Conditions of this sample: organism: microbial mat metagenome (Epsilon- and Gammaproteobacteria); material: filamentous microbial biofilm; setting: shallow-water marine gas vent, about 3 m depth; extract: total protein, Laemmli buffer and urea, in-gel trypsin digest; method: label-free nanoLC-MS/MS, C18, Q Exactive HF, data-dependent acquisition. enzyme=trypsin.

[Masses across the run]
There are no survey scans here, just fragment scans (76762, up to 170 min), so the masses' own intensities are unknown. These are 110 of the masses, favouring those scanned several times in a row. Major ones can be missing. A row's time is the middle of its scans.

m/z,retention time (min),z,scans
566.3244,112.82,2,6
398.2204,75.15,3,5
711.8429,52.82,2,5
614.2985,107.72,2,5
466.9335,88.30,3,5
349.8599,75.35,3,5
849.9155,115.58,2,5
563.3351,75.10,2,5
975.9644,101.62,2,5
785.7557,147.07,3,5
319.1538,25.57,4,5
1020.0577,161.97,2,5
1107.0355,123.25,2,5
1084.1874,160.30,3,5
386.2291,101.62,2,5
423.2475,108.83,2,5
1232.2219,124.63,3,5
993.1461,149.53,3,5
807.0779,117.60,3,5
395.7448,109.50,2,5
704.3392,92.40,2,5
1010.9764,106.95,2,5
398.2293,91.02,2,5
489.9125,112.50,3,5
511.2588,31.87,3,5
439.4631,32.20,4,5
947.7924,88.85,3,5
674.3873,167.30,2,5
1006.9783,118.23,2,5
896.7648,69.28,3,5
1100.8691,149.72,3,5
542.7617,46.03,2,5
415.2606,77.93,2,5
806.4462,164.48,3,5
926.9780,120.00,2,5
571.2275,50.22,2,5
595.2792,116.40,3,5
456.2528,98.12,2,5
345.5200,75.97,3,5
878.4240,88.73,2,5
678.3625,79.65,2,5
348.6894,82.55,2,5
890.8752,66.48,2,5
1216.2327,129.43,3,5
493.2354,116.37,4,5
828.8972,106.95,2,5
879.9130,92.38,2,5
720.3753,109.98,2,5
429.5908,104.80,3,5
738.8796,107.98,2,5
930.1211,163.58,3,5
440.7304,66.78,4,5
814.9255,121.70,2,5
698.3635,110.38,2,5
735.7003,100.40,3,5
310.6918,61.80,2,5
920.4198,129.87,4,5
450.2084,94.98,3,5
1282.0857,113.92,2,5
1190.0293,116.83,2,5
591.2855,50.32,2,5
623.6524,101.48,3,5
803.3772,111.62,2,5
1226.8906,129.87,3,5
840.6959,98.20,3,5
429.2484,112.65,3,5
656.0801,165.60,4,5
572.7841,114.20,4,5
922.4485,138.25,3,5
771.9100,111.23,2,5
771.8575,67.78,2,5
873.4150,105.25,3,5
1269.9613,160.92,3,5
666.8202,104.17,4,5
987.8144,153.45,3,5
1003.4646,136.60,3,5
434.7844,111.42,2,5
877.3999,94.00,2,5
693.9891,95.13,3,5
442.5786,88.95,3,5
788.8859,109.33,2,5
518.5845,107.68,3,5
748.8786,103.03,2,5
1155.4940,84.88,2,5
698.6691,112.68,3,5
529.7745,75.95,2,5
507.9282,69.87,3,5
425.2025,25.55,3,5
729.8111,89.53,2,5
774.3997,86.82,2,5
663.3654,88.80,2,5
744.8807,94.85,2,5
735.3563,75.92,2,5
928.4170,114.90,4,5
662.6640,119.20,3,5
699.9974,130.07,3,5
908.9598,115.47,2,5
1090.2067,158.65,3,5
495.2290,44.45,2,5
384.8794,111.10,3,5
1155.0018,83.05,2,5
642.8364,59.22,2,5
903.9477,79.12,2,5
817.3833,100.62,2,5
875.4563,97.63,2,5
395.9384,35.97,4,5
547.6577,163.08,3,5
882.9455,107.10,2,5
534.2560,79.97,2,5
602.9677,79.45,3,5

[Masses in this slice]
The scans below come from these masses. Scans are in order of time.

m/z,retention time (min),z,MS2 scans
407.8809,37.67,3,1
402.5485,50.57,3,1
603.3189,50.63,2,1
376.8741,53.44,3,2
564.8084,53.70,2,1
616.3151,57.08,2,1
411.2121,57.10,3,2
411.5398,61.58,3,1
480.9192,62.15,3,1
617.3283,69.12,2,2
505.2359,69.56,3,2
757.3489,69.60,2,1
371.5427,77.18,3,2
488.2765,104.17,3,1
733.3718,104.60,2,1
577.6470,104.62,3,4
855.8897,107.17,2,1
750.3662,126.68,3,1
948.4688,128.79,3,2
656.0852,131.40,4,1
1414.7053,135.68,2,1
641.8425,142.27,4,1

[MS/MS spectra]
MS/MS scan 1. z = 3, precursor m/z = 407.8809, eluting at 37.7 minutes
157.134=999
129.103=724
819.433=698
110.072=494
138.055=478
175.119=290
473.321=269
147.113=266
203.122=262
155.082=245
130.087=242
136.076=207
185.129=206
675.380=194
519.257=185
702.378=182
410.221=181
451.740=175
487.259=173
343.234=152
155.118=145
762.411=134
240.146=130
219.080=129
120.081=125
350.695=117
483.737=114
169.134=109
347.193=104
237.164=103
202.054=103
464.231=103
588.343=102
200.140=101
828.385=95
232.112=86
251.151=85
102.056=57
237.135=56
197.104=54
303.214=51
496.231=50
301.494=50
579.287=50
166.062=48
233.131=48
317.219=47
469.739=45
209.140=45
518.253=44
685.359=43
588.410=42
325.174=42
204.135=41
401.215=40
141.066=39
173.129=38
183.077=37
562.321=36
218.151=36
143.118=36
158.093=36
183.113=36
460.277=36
Rank 1: AIAM[+15.9949]GSSDGLKR, probability 99%
Identified fragments: y1 (175.119) | y2 (303.214) | y4 (473.321) | y4 2+ (237.164) | y5 (588.343) | y6 (675.380) | y7 (762.411) | y8 (819.433) | y8 2+ (410.221) | y9 2+ (483.737) | y10 2+ (519.257) | b2 (185.129) | y1-NH3 (158.093) | y3-NH3 2+ (200.140) | y8-H2O 2+ (401.215) | y9-CH4SO 2+ (451.740) | y10-CH4SO 2+ (487.259) | a2 (157.134)

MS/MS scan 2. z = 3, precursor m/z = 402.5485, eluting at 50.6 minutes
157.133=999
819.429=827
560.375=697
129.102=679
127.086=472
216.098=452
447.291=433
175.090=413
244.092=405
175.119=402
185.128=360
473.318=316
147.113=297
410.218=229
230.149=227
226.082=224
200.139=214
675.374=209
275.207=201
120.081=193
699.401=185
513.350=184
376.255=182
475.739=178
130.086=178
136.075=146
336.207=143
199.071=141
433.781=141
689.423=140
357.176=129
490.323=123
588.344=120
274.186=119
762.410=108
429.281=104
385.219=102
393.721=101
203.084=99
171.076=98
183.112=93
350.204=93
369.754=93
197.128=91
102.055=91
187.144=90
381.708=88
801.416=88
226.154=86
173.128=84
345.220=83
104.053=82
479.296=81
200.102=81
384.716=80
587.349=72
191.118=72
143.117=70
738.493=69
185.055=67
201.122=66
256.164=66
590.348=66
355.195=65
Against scan 1, the neutral mass is about 16.00 Da lighter. The peaks in common include that scan's b2, y1, y4, y5, y6, y7, y8 and y8 2+. Shifted by that mass, divided by the ion's charge: that scan's y9 2+ to 475.739.
Rank 1: AIAMGSSDGLKR, probability 99%
Identified fragments: y1 (175.119) | y4 (473.318) | y5 (588.344) | y6 (675.374) | y7 (762.410) | y7 2+ (381.708) | y8 (819.429) | y8 2+ (410.218) | y9 2+ (475.739) | b2 (185.128) | b3 (256.164) | y3-NH3 2+ (200.139) | y8-H2O (801.416) | a2 (157.133) | M immonium (104.053)

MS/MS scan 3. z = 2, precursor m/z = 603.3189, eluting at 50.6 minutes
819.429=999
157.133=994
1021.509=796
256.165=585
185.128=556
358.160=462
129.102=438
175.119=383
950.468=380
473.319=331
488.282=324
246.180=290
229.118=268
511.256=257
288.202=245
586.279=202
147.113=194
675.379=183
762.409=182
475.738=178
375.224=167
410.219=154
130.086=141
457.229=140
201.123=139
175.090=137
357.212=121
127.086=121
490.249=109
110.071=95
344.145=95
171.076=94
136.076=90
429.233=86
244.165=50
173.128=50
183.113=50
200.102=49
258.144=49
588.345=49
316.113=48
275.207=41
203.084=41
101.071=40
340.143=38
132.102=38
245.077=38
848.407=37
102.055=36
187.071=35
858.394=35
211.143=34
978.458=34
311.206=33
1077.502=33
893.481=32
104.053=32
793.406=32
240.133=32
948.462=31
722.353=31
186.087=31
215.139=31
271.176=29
Same neutral mass as scan 2, in a different charge state and at about the same time. Recurring here: scan 2's y1, y4, y5, y6, y7, y8, y8 2+ and y9 2+.
Rank 1: AIAMGSSDGLKR, probability 95%
Identified fragments: y1 (175.119) | y4 (473.319) | y5 (588.345) | y6 (675.379) | y7 (762.409) | y8 (819.429) | y8 2+ (410.219) | y9 (950.468) | y9 2+ (475.738) | y10 (1021.509) | y10 2+ (511.256) | b2 (185.128) | b3 (256.165) | a2 (157.133) | internal AM-CO (175.090) | internal AM (203.084) | M immonium (104.053)

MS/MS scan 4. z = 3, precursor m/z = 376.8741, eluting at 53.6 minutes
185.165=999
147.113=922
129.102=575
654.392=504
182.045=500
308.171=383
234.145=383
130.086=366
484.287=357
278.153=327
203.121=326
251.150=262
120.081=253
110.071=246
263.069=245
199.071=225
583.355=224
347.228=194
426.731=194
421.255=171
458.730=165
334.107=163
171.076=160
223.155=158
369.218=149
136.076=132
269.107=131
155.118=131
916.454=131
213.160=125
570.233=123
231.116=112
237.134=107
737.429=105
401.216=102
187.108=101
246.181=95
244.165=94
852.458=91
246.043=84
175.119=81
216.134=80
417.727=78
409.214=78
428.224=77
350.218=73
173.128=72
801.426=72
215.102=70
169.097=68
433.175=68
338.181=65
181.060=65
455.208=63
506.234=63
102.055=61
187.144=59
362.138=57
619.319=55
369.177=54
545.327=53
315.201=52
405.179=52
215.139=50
Rank 1: LVDM[+15.9949]AVHISK, probability 99%
Identified fragments: y1 (147.113) | y2 (234.145) | y3 (347.228) | y4 (484.287) | y5 (583.355) | y6 (654.392) | y7 (801.426) | y7 2+ (401.216) | y8 (916.454) | y8 2+ (458.730) | b2 (213.160) | y1-H2O (129.102) | y1-NH3 (130.086) | y2-H2O (216.134) | y7-CH4SO (737.429) | y7-CH4SO 2+ (369.218) | y8-CH4SO (852.458) | y8-CH4SO 2+ (426.731) | a2 (185.165) | internal VD-CO (187.108) | internal VD (215.102) | internal HI-CO (223.155) | internal VH (237.134) | internal HI (251.150) | internal DM[+15.9949] (263.069) | internal AVH (308.171) | internal DM[+15.9949]A (334.107) | internal HIS (338.181) | internal VHI (350.218) | internal VDM[+15.9949] (362.138) | internal AVHI (421.255) | internal VDM[+15.9949]A (433.175) | internal M[+15.9949]AVH (455.208) | H immonium (110.071)

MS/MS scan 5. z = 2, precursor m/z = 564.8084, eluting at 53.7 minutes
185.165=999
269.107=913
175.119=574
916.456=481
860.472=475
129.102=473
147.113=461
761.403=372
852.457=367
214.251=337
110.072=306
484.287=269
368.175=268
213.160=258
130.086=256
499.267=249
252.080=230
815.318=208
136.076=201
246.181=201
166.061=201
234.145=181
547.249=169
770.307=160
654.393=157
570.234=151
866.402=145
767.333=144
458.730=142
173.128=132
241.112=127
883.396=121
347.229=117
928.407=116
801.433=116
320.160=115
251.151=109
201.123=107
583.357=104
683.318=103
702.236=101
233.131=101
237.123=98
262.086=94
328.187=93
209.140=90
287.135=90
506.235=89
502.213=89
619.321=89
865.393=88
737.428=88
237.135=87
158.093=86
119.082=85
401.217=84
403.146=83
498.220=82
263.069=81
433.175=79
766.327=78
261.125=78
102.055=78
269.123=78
Same neutral mass as scan 4, at another charge and at about the same time. The peaks in common include scan 4's y3, y4, y5, y6, y7, y7 2+, y8 and y8 2+.
Rank 1: LVDM[+15.9949]AVHISK, probability 99%
Identified fragments: y1 (147.113) | y2 (234.145) | y3 (347.229) | y4 (484.287) | y5 (583.357) | y6 (654.393) | y7 (801.433) | y7 2+ (401.217) | y8 (916.456) | y8 2+ (458.730) | b2 (213.160) | b3 (328.187) | y1-H2O (129.102) | y1-NH3 (130.086) | y7-CH4SO (737.428) | y8-CH4SO (852.457) | a2 (185.165) | internal VDM[+15.9949]A (433.175) | H immonium (110.072)

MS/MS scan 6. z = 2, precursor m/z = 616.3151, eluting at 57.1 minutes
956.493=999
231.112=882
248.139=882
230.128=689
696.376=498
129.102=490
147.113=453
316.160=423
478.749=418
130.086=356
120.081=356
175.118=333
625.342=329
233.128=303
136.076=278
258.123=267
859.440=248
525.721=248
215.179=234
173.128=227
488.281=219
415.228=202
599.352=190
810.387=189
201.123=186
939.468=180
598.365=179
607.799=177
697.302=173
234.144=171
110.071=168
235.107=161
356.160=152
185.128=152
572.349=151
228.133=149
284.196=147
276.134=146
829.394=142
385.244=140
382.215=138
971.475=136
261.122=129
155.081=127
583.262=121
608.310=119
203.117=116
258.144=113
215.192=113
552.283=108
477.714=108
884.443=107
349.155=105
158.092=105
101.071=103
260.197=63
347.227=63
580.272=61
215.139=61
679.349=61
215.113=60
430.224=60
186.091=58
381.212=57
Rank 1: QFPYAHNNLK, probability 99%
Identified fragments: y1 (147.113) | y2 (260.197) | y4 (488.281) | y5 (625.342) | y6 (696.376) | y7 (859.440) | y7 2+ (430.224) | y8 (956.493) | y8 2+ (478.749) | y9 2+ (552.283) | b2 (276.134) | y1-H2O (129.102) | y1-NH3 (130.086) | y5-NH3 (608.310) | y6-NH3 (679.349) | y8-NH3 (939.468) | b2-H2O (258.123) | b3-NH3 (356.160) | b8-H2O 2+ (477.714) | a1 (101.071) | a2 (248.139) | parent-NH3 2+ (607.799) | internal NL (228.133) | internal PY-CO (233.128) | internal YA (235.107) | internal PY (261.122) | internal PYAHN (583.262) | internal PYAHNN (697.302) | H immonium (110.071) | F immonium (120.081) | Y immonium (136.076)

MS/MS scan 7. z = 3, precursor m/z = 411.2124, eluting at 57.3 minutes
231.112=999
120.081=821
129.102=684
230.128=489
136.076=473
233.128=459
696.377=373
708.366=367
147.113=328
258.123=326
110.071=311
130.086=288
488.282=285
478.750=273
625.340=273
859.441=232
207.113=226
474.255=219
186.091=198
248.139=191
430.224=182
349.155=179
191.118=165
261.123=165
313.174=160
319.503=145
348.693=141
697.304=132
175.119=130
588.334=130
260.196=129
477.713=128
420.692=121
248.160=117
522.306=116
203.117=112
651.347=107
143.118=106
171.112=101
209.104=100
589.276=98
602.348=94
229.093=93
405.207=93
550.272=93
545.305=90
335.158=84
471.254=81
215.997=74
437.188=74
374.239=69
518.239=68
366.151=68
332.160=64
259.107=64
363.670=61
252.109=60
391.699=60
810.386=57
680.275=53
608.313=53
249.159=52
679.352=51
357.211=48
Same neutral mass as scan 6, at another charge and at about the same time. Recurring here: that scan's y1, y2, y4, y5, y6, y7, y7 2+ and y8 2+.
Rank 1: QFPYAHNNLK, probability 99%
Identified fragments: y1 (147.113) | y2 (260.196) | y3 (374.239) | y4 (488.282) | y5 (625.340) | y5 2+ (313.174) | y6 (696.377) | y6 2+ (348.693) | y7 (859.441) | y7 2+ (430.224) | y8 2+ (478.750) | y8 3+ (319.503) | y1-H2O (129.102) | y1-NH3 (130.086) | y3-NH3 (357.211) | y4-NH3 (471.254) | y5-NH3 (608.313) | y6-NH3 (679.352) | b2-H2O (258.123) | b2-NH3 (259.107) | b4-H2O (518.239) | b5-H2O (589.276) | b6-H2O 2+ (363.670) | b7-H2O 2+ (420.692) | b8-H2O 2+ (477.713) | a2 (248.139) | parent-H2O 3+ (405.207) | internal AH (209.104) | internal NN (229.093) | internal PY-CO (233.128) | internal HN (252.109) | internal PY (261.123) | internal PYA (332.160) | internal HNN (366.151) | internal AHNN (437.188) | internal PYAHNN (697.304) | H immonium (110.071) | F immonium (120.081) | Y immonium (136.076)

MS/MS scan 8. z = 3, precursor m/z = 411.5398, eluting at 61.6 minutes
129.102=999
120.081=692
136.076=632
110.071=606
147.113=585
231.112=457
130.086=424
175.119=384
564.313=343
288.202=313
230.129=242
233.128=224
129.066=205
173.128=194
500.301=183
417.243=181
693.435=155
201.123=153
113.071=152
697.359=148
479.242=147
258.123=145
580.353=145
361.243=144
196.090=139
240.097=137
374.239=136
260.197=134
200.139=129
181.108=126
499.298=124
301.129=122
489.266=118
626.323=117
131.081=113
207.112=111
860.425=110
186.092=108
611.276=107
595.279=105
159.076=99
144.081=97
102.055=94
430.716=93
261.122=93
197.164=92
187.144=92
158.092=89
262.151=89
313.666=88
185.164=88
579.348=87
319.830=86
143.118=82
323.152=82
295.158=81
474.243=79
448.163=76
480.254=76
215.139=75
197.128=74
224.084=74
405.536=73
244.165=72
Compared with scan 6, this peptide measures about 0.98 Da heavier. Recurring here: scan 6's y1 and y2. Shifted by that mass, divided by the ion's charge: scan 6's y4 to 489.266, y5 to 626.323, y6 to 697.359, y7 to 860.425, y7 2+ to 430.716.
Rank 1: QFPYAHN[+0.9840]NLK, probability 95%; QFPYAHNN[+0.9840]LK, probability 5%
Identified fragments (first sequence): y1 (147.113) | y2 (260.197) | y3 (374.239) | y4 (489.266) | y5 (626.323) | y5 2+ (313.666) | y6 (697.359) | y7 (860.425) | y7 2+ (430.716) | y8 2+ (479.242) | y8 3+ (319.830) | y1-H2O (129.102) | y1-NH3 (130.086) | b2-H2O (258.123) | parent-H2O 3+ (405.536) | H immonium (110.071) | F immonium (120.081) | Y immonium (136.076)

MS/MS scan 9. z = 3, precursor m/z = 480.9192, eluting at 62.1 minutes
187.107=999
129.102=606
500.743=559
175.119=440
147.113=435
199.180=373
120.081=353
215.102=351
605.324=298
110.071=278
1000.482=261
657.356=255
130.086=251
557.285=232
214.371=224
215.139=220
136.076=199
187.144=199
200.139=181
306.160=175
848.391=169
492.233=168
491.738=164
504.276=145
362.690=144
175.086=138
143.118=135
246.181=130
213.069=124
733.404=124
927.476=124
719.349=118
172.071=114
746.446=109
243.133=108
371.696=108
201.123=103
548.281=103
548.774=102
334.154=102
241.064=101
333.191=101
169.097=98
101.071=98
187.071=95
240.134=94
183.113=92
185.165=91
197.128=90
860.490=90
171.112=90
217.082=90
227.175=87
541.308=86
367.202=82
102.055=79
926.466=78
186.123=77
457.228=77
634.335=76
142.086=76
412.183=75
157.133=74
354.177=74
Rank 1: DVIISGNHTTIDR, probability 99%
Identified fragments: y1 (175.119) | y4 (504.276) | y5 (605.324) | y6 2+ (371.696) | y8 2+ (457.228) | y9 (1000.482) | y9 2+ (500.743) | y10 2+ (557.285) | b2 (215.102) | y6-H2O 2+ (362.690) | y9-H2O 2+ (491.738) | y9-NH3 2+ (492.233) | y10-H2O 2+ (548.281) | y10-NH3 2+ (548.774) | a2 (187.107) | H immonium (110.071)

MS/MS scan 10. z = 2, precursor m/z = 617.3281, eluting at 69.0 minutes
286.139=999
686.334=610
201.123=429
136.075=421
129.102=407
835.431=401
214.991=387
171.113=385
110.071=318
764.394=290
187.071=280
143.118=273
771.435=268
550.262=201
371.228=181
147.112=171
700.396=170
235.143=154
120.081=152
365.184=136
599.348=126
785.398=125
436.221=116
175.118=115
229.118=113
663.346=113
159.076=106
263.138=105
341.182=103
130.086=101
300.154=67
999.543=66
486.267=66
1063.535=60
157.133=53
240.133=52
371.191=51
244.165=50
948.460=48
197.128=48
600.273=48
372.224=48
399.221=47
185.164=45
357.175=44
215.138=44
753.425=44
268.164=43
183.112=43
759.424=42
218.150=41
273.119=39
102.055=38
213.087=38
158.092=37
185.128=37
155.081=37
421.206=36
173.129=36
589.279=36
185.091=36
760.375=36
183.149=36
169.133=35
Rank 1: VADIATINAM[+15.9949]AK, probability 99%
Identified fragments: y1 (147.112) | y2 (218.150) | y3 (365.184) | y4 (436.221) | y5 (550.262) | y6 (663.346) | y7 (764.394) | y8 (835.431) | y10 (1063.535) | b2 (171.113) | b3 (286.139) | b4 (399.221) | y1-H2O (129.102) | y1-NH3 (130.086) | y2-NH3 (201.123) | y4-CH4SO (372.224) | y5-CH4SO (486.267) | y6-CH4SO (599.348) | y7-CH4SO (700.396) | y8-CH4SO (771.435) | y10-CH4SO (999.543) | a2 (143.118) | a4 (371.228) | internal IA-CO (157.133) | internal AD-CO (159.076) | internal IA (185.128) | internal AD (187.071) | internal TI-H2O (197.128) | internal TI (215.138) | internal DI (229.118) | internal ADI (300.154) | internal ADIA (371.191)

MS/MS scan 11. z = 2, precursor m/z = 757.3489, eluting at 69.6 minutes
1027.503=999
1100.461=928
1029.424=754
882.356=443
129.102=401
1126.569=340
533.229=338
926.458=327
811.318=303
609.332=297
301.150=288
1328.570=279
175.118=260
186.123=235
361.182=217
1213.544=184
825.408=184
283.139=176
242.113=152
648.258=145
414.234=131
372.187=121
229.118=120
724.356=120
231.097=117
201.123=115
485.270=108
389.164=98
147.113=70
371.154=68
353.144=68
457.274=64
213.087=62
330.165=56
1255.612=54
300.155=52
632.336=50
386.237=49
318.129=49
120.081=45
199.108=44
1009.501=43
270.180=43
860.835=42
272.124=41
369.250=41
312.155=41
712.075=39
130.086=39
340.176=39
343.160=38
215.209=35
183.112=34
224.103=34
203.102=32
Rank 1: GKDIAFAYDGDADR, probability 99%
Identified fragments: y1 (175.118) | y3 (361.182) | y5 (533.229) | y6 (648.258) | y7 (811.318) | y8 (882.356) | y9 (1029.424) | y10 (1100.461) | y11 (1213.544) | y12 (1328.570) | b2 (186.123) | b3 (301.150) | b4 (414.234) | b5 (485.270) | b6 (632.336) | b3-H2O (283.139) | a4 (386.237) | a5 (457.274) | internal DI-CO (201.123) | internal DI (229.118) | internal DIA (300.155) | F immonium (120.081)

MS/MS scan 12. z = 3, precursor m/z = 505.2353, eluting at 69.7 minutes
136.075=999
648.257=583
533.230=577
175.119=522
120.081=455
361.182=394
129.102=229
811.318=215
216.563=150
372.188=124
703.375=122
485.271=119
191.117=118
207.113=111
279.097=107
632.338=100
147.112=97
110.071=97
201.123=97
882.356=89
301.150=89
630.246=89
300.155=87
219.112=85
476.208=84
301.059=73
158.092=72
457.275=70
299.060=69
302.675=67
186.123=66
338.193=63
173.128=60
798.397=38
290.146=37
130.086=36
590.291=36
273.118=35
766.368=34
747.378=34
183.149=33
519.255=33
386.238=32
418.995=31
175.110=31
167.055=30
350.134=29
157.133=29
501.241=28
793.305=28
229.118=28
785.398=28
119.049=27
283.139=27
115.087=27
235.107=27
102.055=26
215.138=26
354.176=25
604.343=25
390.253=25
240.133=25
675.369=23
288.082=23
Same neutral mass as scan 11, at another charge and at about the same time. Recurring here: scan 11's b5, b6, y1, y3, y5, y6, y7 and y8.
Rank 1: GKDIAFAYDGDADR, probability 95%
Identified fragments: y1 (175.119) | y2 (290.146) | y3 (361.182) | y4 (476.208) | y5 (533.230) | y6 (648.257) | y7 (811.318) | y8 (882.356) | b2 (186.123) | b3 (301.150) | b5 (485.271) | b6 (632.338) | b7 (703.375) | y1-NH3 (158.092) | y2-NH3 (273.118) | y6-H2O (630.246) | y7-H2O (793.305) | b3-H2O (283.139) | a5 (457.275) | a6 (604.343) | internal AF-CO (191.117) | internal DI-CO (201.123) | internal AY-CO (207.113) | internal AF (219.112) | internal DI (229.118) | internal AY (235.107) | internal YD (279.097) | internal DGD (288.082) | internal DIA (300.155) | internal AYD (350.134) | F immonium (120.081) | Y immonium (136.075)

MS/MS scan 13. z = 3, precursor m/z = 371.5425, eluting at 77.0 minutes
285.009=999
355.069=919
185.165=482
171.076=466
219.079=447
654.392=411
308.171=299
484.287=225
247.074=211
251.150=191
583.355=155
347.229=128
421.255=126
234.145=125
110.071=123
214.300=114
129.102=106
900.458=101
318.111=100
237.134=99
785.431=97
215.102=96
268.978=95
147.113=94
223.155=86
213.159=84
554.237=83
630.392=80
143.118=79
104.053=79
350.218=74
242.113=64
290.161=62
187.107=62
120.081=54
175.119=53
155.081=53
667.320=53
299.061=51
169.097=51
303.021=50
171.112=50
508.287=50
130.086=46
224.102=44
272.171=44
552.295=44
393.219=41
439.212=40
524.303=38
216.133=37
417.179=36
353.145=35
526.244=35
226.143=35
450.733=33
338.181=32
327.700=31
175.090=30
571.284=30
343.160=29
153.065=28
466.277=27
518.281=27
Against scan 4, this peptide measures about 15.99 Da lighter. Shared peaks include scan 4's b2, y1, y2, y3, y4, y5 and y6. Shifted by that mass, divided by the ion's charge: scan 4's y7 to 785.431, y7 2+ to 393.219, y8 to 900.458, y8 2+ to 450.733.
Rank 1: LVDMAVHISK, probability 99%
Identified fragments: y1 (147.113) | y2 (234.145) | y3 (347.229) | y4 (484.287) | y5 (583.355) | y6 (654.392) | y6 2+ (327.700) | y7 (785.431) | y7 2+ (393.219) | y8 (900.458) | y8 2+ (450.733) | b2 (213.159) | y1-H2O (129.102) | y1-NH3 (130.086) | y2-H2O (216.133) | y4-H2O (466.277) | a2 (185.165) | internal AVH (308.171) | internal DMA (318.111) | internal HIS (338.181) | internal VHI (350.218) | internal VDMA (417.179) | internal AVHI (421.255) | internal MAVH (439.212) | M immonium (104.053) | H immonium (110.071)

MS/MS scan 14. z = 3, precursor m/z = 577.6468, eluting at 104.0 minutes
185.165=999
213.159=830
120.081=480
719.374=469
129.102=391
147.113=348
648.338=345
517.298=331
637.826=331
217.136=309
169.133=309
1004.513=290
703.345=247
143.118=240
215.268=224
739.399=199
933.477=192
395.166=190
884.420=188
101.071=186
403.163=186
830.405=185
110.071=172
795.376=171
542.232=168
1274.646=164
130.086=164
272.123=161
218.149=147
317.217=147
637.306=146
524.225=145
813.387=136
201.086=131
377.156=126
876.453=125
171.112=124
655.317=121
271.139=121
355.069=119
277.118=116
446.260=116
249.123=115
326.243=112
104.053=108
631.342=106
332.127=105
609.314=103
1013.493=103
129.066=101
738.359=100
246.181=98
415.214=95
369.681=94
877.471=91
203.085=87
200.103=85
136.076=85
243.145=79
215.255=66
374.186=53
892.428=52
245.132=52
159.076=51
Rank 1: LVIMGGGVAGHTTATFAK, probability 99%
Identified fragments: y1 (147.113) | y2 (218.149) | y7 (739.399) | y8 (876.453) | y9 (933.477) | y10 (1004.513) | y13 2+ (609.314) | y14 (1274.646) | y14 2+ (637.826) | y15 2+ (703.345) | b2 (213.159) | b3 (326.243) | y1-H2O (129.102) | y1-NH3 (130.086) | a2 (185.165) | internal AG-CO (101.071) | internal AG (129.066) | internal VA-CO (143.118) | internal VA (171.112) | internal IM-CO (217.136) | internal IM (245.132) | internal TF (249.123) | internal GGGV (271.139) | M immonium (104.053) | H immonium (110.071) | F immonium (120.081)
Another precursor seems to contribute: EQHFITGAQAMAEAVK (3+, m/z 577.62): y2 (246.181) | y3 (317.217) | b3 (395.166) | y4 (446.260) | y5 (517.298) | b4 (542.232) | y6 (648.338) | b5 (655.317) | y7 (719.374) | b7 (813.387) | b8 (884.420)

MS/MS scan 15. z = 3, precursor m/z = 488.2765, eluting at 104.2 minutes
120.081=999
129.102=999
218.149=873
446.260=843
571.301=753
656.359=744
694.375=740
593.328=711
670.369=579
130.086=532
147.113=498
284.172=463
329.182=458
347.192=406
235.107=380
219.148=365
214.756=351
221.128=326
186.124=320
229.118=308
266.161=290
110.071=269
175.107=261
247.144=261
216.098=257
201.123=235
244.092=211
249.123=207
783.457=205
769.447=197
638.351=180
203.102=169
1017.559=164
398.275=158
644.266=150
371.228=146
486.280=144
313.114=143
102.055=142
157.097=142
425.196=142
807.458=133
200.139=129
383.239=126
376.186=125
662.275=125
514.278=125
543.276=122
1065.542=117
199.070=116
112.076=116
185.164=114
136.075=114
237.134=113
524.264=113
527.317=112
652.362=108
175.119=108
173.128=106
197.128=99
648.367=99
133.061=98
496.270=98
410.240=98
Rank 1: no peptide assigned

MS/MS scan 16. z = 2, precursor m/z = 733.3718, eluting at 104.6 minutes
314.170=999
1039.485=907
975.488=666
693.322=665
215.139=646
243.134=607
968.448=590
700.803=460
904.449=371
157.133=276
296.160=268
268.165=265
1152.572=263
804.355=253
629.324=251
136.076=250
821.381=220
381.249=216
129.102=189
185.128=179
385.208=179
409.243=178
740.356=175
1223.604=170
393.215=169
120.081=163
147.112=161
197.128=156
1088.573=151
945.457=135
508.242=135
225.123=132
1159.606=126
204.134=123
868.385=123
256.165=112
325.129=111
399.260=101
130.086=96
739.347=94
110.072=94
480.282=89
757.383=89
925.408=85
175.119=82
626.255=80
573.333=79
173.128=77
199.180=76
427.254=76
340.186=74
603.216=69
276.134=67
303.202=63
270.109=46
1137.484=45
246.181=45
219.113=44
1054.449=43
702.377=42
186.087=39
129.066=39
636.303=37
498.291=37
Rank 1: ELAIAFQGQDM[+15.9949]VK, probability 99%
Identified fragments: y1 (147.112) | y2 (246.181) | y3 (393.215) | y4 (508.242) | y5 (636.303) | y6 (693.322) | y7 (821.381) | y8 (968.448) | y9 (1039.485) | y10 (1152.572) | y11 (1223.604) | b2 (243.134) | b3 (314.170) | b4 (427.254) | b5 (498.291) | y1-H2O (129.102) | y1-NH3 (130.086) | y6-CH4SO (629.324) | y7-CH4SO (757.383) | y7-NH3 (804.355) | y8-CH4SO (904.449) | y9-CH4SO (975.488) | y10-CH4SO (1088.573) | y11-CH4SO (1159.606) | b2-H2O (225.123) | b3-H2O (296.160) | b4-H2O (409.243) | b5-H2O (480.282) | a2 (215.139) | a4 (399.260) | internal LA-CO (157.133) | internal LA (185.128) | internal QG (186.087) | internal AF (219.113) | internal AIA (256.165) | internal FQ (276.134) | F immonium (120.081)

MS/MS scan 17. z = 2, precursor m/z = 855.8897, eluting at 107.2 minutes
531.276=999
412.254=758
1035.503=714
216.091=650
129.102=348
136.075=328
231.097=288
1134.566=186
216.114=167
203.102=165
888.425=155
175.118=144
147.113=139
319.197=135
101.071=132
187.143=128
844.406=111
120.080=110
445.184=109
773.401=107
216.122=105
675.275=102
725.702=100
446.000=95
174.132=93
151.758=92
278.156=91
Rank 1: TEGC[+57.0215]QVFDELPDTAK with an M+1 precursor, probability 99%
Identified fragments: y1 (147.113) | y3 (319.197) | y5 (531.276) | y7 (773.401) | y8 (888.425) | y9 (1035.503) | y10 (1134.566) | b2 (231.097) | b6 (675.275) | y1-H2O (129.102) | a2 (203.102) | internal GC[+57.0215]QV (445.184) | Q immonium (101.071) | F immonium (120.080)

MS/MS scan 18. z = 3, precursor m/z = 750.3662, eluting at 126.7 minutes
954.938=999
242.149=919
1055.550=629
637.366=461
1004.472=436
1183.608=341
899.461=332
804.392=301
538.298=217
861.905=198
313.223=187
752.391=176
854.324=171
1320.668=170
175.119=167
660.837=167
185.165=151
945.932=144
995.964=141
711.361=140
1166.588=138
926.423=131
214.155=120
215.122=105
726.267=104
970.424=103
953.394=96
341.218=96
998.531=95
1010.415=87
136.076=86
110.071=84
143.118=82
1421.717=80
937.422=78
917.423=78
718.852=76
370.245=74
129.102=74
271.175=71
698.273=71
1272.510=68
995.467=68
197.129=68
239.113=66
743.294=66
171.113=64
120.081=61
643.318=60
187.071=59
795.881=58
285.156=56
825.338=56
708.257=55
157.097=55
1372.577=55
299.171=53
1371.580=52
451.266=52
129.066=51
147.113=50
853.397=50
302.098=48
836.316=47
Rank 1: AGIVGEDGETHQGVFDVSYLR, probability 99%
Identified fragments: y1 (175.119) | y3 (451.266) | y4 (538.298) | y5 (637.366) | y6 (752.391) | y7 (899.461) | y8 (998.531) | y9 (1055.550) | y10 (1183.608) | y11 (1320.668) | y11 2+ (660.837) | y12 (1421.717) | y12 2+ (711.361) | y14 2+ (804.392) | y15 2+ (861.905) | y16 2+ (926.423) | y17 2+ (954.938) | y18 2+ (1004.472) | b2 (129.066) | b3 (242.149) | b4 (341.218) | y2-NH3 (271.175) | y10-NH3 (1166.588) | y14-NH3 2+ (795.881) | y15-NH3 2+ (853.397) | y16-H2O 2+ (917.423) | y17-H2O 2+ (945.932) | y18-H2O 2+ (995.467) | y18-NH3 2+ (995.964) | a3 (214.155) | a4 (313.223) | internal VG-CO (129.102) | internal GI-CO (143.118) | internal VG (157.097) | internal GI (171.113) | internal GE (187.071) | internal TH (239.113) | internal QGV (285.156) | internal GED (302.098) | H immonium (110.071) | F immonium (120.081) | Y immonium (136.076)

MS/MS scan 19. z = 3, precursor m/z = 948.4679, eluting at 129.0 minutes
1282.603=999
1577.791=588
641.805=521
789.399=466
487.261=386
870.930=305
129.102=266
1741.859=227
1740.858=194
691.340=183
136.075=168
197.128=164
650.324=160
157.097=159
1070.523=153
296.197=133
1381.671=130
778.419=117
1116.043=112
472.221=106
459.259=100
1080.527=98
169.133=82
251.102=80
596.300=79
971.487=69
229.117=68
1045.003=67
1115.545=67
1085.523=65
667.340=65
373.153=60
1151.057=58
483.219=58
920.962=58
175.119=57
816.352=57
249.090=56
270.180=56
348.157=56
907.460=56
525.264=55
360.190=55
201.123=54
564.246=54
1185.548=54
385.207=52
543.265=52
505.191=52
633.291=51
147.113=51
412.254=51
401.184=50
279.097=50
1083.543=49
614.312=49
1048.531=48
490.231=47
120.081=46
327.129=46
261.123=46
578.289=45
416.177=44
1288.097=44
Rank 1: GVLN[+0.9840]GTAAAM[+15.9949]TVYPVVPDYEKYPGTGR, probability 98%
Identified fragments: y1 (175.119) | y5 (487.261) | y6 (650.324) | y7 (778.419) | y8 (907.460) | y9 (1070.523) | y10 (1185.548) | y11 (1282.603) | y11 2+ (641.805) | y12 (1381.671) | y12 2+ (691.340) | y14 (1577.791) | y14 2+ (789.399) | y15 (1740.858) | y15 2+ (870.930) | y20 2+ (1115.545) | y21 2+ (1151.057) | b2 (157.097) | b3 (270.180) | b4 (385.207) | b7 (614.312) | y6-NH3 (633.291) | y20-CH4SO 2+ (1083.543) | b6-H2O (525.264) | b7-H2O (596.300) | b8-H2O (667.340) | b12-H2O (1085.523) | a2 (129.102) | internal PV-CO (169.133) | internal PV (197.128) | internal TV (201.123) | internal LN[+0.9840] (229.117) | internal M[+15.9949]T (249.090) | internal DY-CO (251.102) | internal YP (261.123) | internal DY (279.097) | internal PVV (296.197) | internal M[+15.9949]TV (348.157) | internal VYP (360.190) | internal VYPV (459.259) | internal PDYE (505.191) | Y immonium (136.075) | y20 2+ 13C (1116.043) | y15 13C (1741.859)

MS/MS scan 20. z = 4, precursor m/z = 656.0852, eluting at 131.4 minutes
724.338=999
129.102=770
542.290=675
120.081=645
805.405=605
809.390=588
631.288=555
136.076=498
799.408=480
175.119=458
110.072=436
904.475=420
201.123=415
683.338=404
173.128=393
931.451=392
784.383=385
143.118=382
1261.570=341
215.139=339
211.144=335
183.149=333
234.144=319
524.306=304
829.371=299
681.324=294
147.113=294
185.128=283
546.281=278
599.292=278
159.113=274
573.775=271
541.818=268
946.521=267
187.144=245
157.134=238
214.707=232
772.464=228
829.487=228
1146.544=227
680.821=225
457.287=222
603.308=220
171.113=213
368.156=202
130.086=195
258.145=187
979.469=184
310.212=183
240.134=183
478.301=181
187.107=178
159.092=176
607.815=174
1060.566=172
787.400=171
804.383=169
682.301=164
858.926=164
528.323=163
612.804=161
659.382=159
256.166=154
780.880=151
Rank 1: FKELGTEVIGVSVDSQFTHNAWR with an M+1 precursor, probability 99%
Identified fragments: y1 (175.119) | y4 (546.281) | y5 (683.338) | y6 (784.383) | y7 (931.451) | y9 (1146.544) | y9 2+ (573.775) | y10 (1261.570) | y10 2+ (631.288) | y11 2+ (680.821) | y12 2+ (724.338) | y15 2+ (858.926) | b7 (805.405) | b8 (904.475) | b7-H2O (787.400) | H immonium (110.072) | F immonium (120.081) | W immonium (159.092) | y11 2+ 13C (681.324)

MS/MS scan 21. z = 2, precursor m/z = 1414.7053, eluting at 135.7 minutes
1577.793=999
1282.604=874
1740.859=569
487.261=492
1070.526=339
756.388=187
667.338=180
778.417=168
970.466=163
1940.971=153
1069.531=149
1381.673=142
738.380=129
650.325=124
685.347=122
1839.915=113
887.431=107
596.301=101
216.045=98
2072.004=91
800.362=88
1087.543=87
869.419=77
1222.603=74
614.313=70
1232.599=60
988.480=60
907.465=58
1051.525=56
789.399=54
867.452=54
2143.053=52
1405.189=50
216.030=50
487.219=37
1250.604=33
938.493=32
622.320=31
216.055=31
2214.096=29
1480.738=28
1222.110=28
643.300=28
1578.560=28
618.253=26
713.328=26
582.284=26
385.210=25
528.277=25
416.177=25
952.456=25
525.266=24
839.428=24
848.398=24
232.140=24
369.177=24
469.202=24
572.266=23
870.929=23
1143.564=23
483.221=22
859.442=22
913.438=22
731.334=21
Rank 1: GVLN[+0.9840]GTAAAMTVYPVVPDYEKYPGTGR with an M+1 precursor, probability 90%
Identified fragments: y2 (232.140) | y5 (487.261) | y6 (650.325) | y7 (778.417) | y8 (907.465) | y9 (1070.526) | y11 (1282.604) | y12 (1381.673) | y13 (1480.738) | y14 (1577.793) | y14 2+ (789.399) | y15 (1740.859) | y15 2+ (870.929) | y16 (1839.915) | y17 (1940.971) | y18 (2072.004) | y19 (2143.053) | y20 (2214.096) | y23 2+ (1222.110) | b4 (385.210) | b7 (614.313) | b8 (685.347) | b9 (756.388) | b10 (887.431) | b11 (988.480) | b12 (1087.543) | b13 (1250.604) | b6-H2O (525.266) | b7-H2O (596.301) | b8-H2O (667.338) | b9-H2O (738.380) | b10-H2O (869.419) | b11-H2O (970.466) | b12-H2O (1069.531) | b13-H2O (1232.599) | parent-H2O 2+ (1405.189) | y23 2+ 13C (1222.603)

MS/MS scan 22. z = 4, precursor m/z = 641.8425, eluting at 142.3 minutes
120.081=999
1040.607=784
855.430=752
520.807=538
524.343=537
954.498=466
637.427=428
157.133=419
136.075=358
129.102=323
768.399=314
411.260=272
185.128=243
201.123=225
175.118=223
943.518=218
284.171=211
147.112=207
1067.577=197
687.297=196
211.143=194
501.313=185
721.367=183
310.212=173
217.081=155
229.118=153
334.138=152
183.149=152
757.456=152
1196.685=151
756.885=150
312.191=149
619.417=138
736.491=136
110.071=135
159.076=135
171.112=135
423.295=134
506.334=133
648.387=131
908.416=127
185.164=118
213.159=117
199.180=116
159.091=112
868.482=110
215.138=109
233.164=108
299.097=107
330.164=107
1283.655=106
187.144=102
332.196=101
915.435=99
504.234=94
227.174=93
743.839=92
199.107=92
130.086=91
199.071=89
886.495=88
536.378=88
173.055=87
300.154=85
Rank 1: TPLVILVN[+0.9840]GGSASASEIVSGALQDHK, probability 90%
Identified fragments: y1 (147.112) | y2 (284.171) | y7 (768.399) | y8 (855.430) | y9 (954.498) | y10 (1067.577) | y12 (1283.655) | y14 2+ (721.367) | y15 2+ (756.885) | b2 (199.107) | b3 (312.191) | b4 (411.260) | b5 (524.343) | b6 (637.427) | b7 (736.491) | y1-H2O (129.102) | y1-NH3 (130.086) | b5-H2O (506.334) | b6-H2O (619.417) | a2 (171.112) | internal PLV (310.212) | internal SEI (330.164) | internal PLVI (423.295) | internal PLVIL (536.378) | H immonium (110.071)

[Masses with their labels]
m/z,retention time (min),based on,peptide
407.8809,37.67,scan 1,AIAM[+15.9949]GSSDGLKR
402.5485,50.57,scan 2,AIAMGSSDGLKR
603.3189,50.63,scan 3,AIAMGSSDGLKR
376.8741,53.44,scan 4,LVDM[+15.9949]AVHISK
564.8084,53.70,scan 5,LVDM[+15.9949]AVHISK
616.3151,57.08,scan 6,QFPYAHNNLK
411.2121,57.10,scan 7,QFPYAHNNLK
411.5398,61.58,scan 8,QFPYAHN[+0.9840]NLK (site uncertain)
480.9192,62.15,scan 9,DVIISGNHTTIDR
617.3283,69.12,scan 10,VADIATINAM[+15.9949]AK
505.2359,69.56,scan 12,GKDIAFAYDGDADR
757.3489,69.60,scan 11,GKDIAFAYDGDADR
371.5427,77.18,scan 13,LVDMAVHISK
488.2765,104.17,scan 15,not assigned
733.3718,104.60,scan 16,ELAIAFQGQDM[+15.9949]VK
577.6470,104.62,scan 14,LVIMGGGVAGHTTATFAK
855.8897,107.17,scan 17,TEGC[+57.0215]QVFDELPDTAK with an M+1 precursor
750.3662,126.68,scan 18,AGIVGEDGETHQGVFDVSYLR
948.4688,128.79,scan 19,GVLN[+0.9840]GTAAAM[+15.9949]TVYPVVPDYEKYPGTGR
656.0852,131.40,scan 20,FKELGTEVIGVSVDSQFTHNAWR with an M+1 precursor
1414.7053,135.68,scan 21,GVLN[+0.9840]GTAAAMTVYPVVPDYEKYPGTGR with an M+1 precursor
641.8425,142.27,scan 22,TPLVILVN[+0.9840]GGSASASEIVSGALQDHK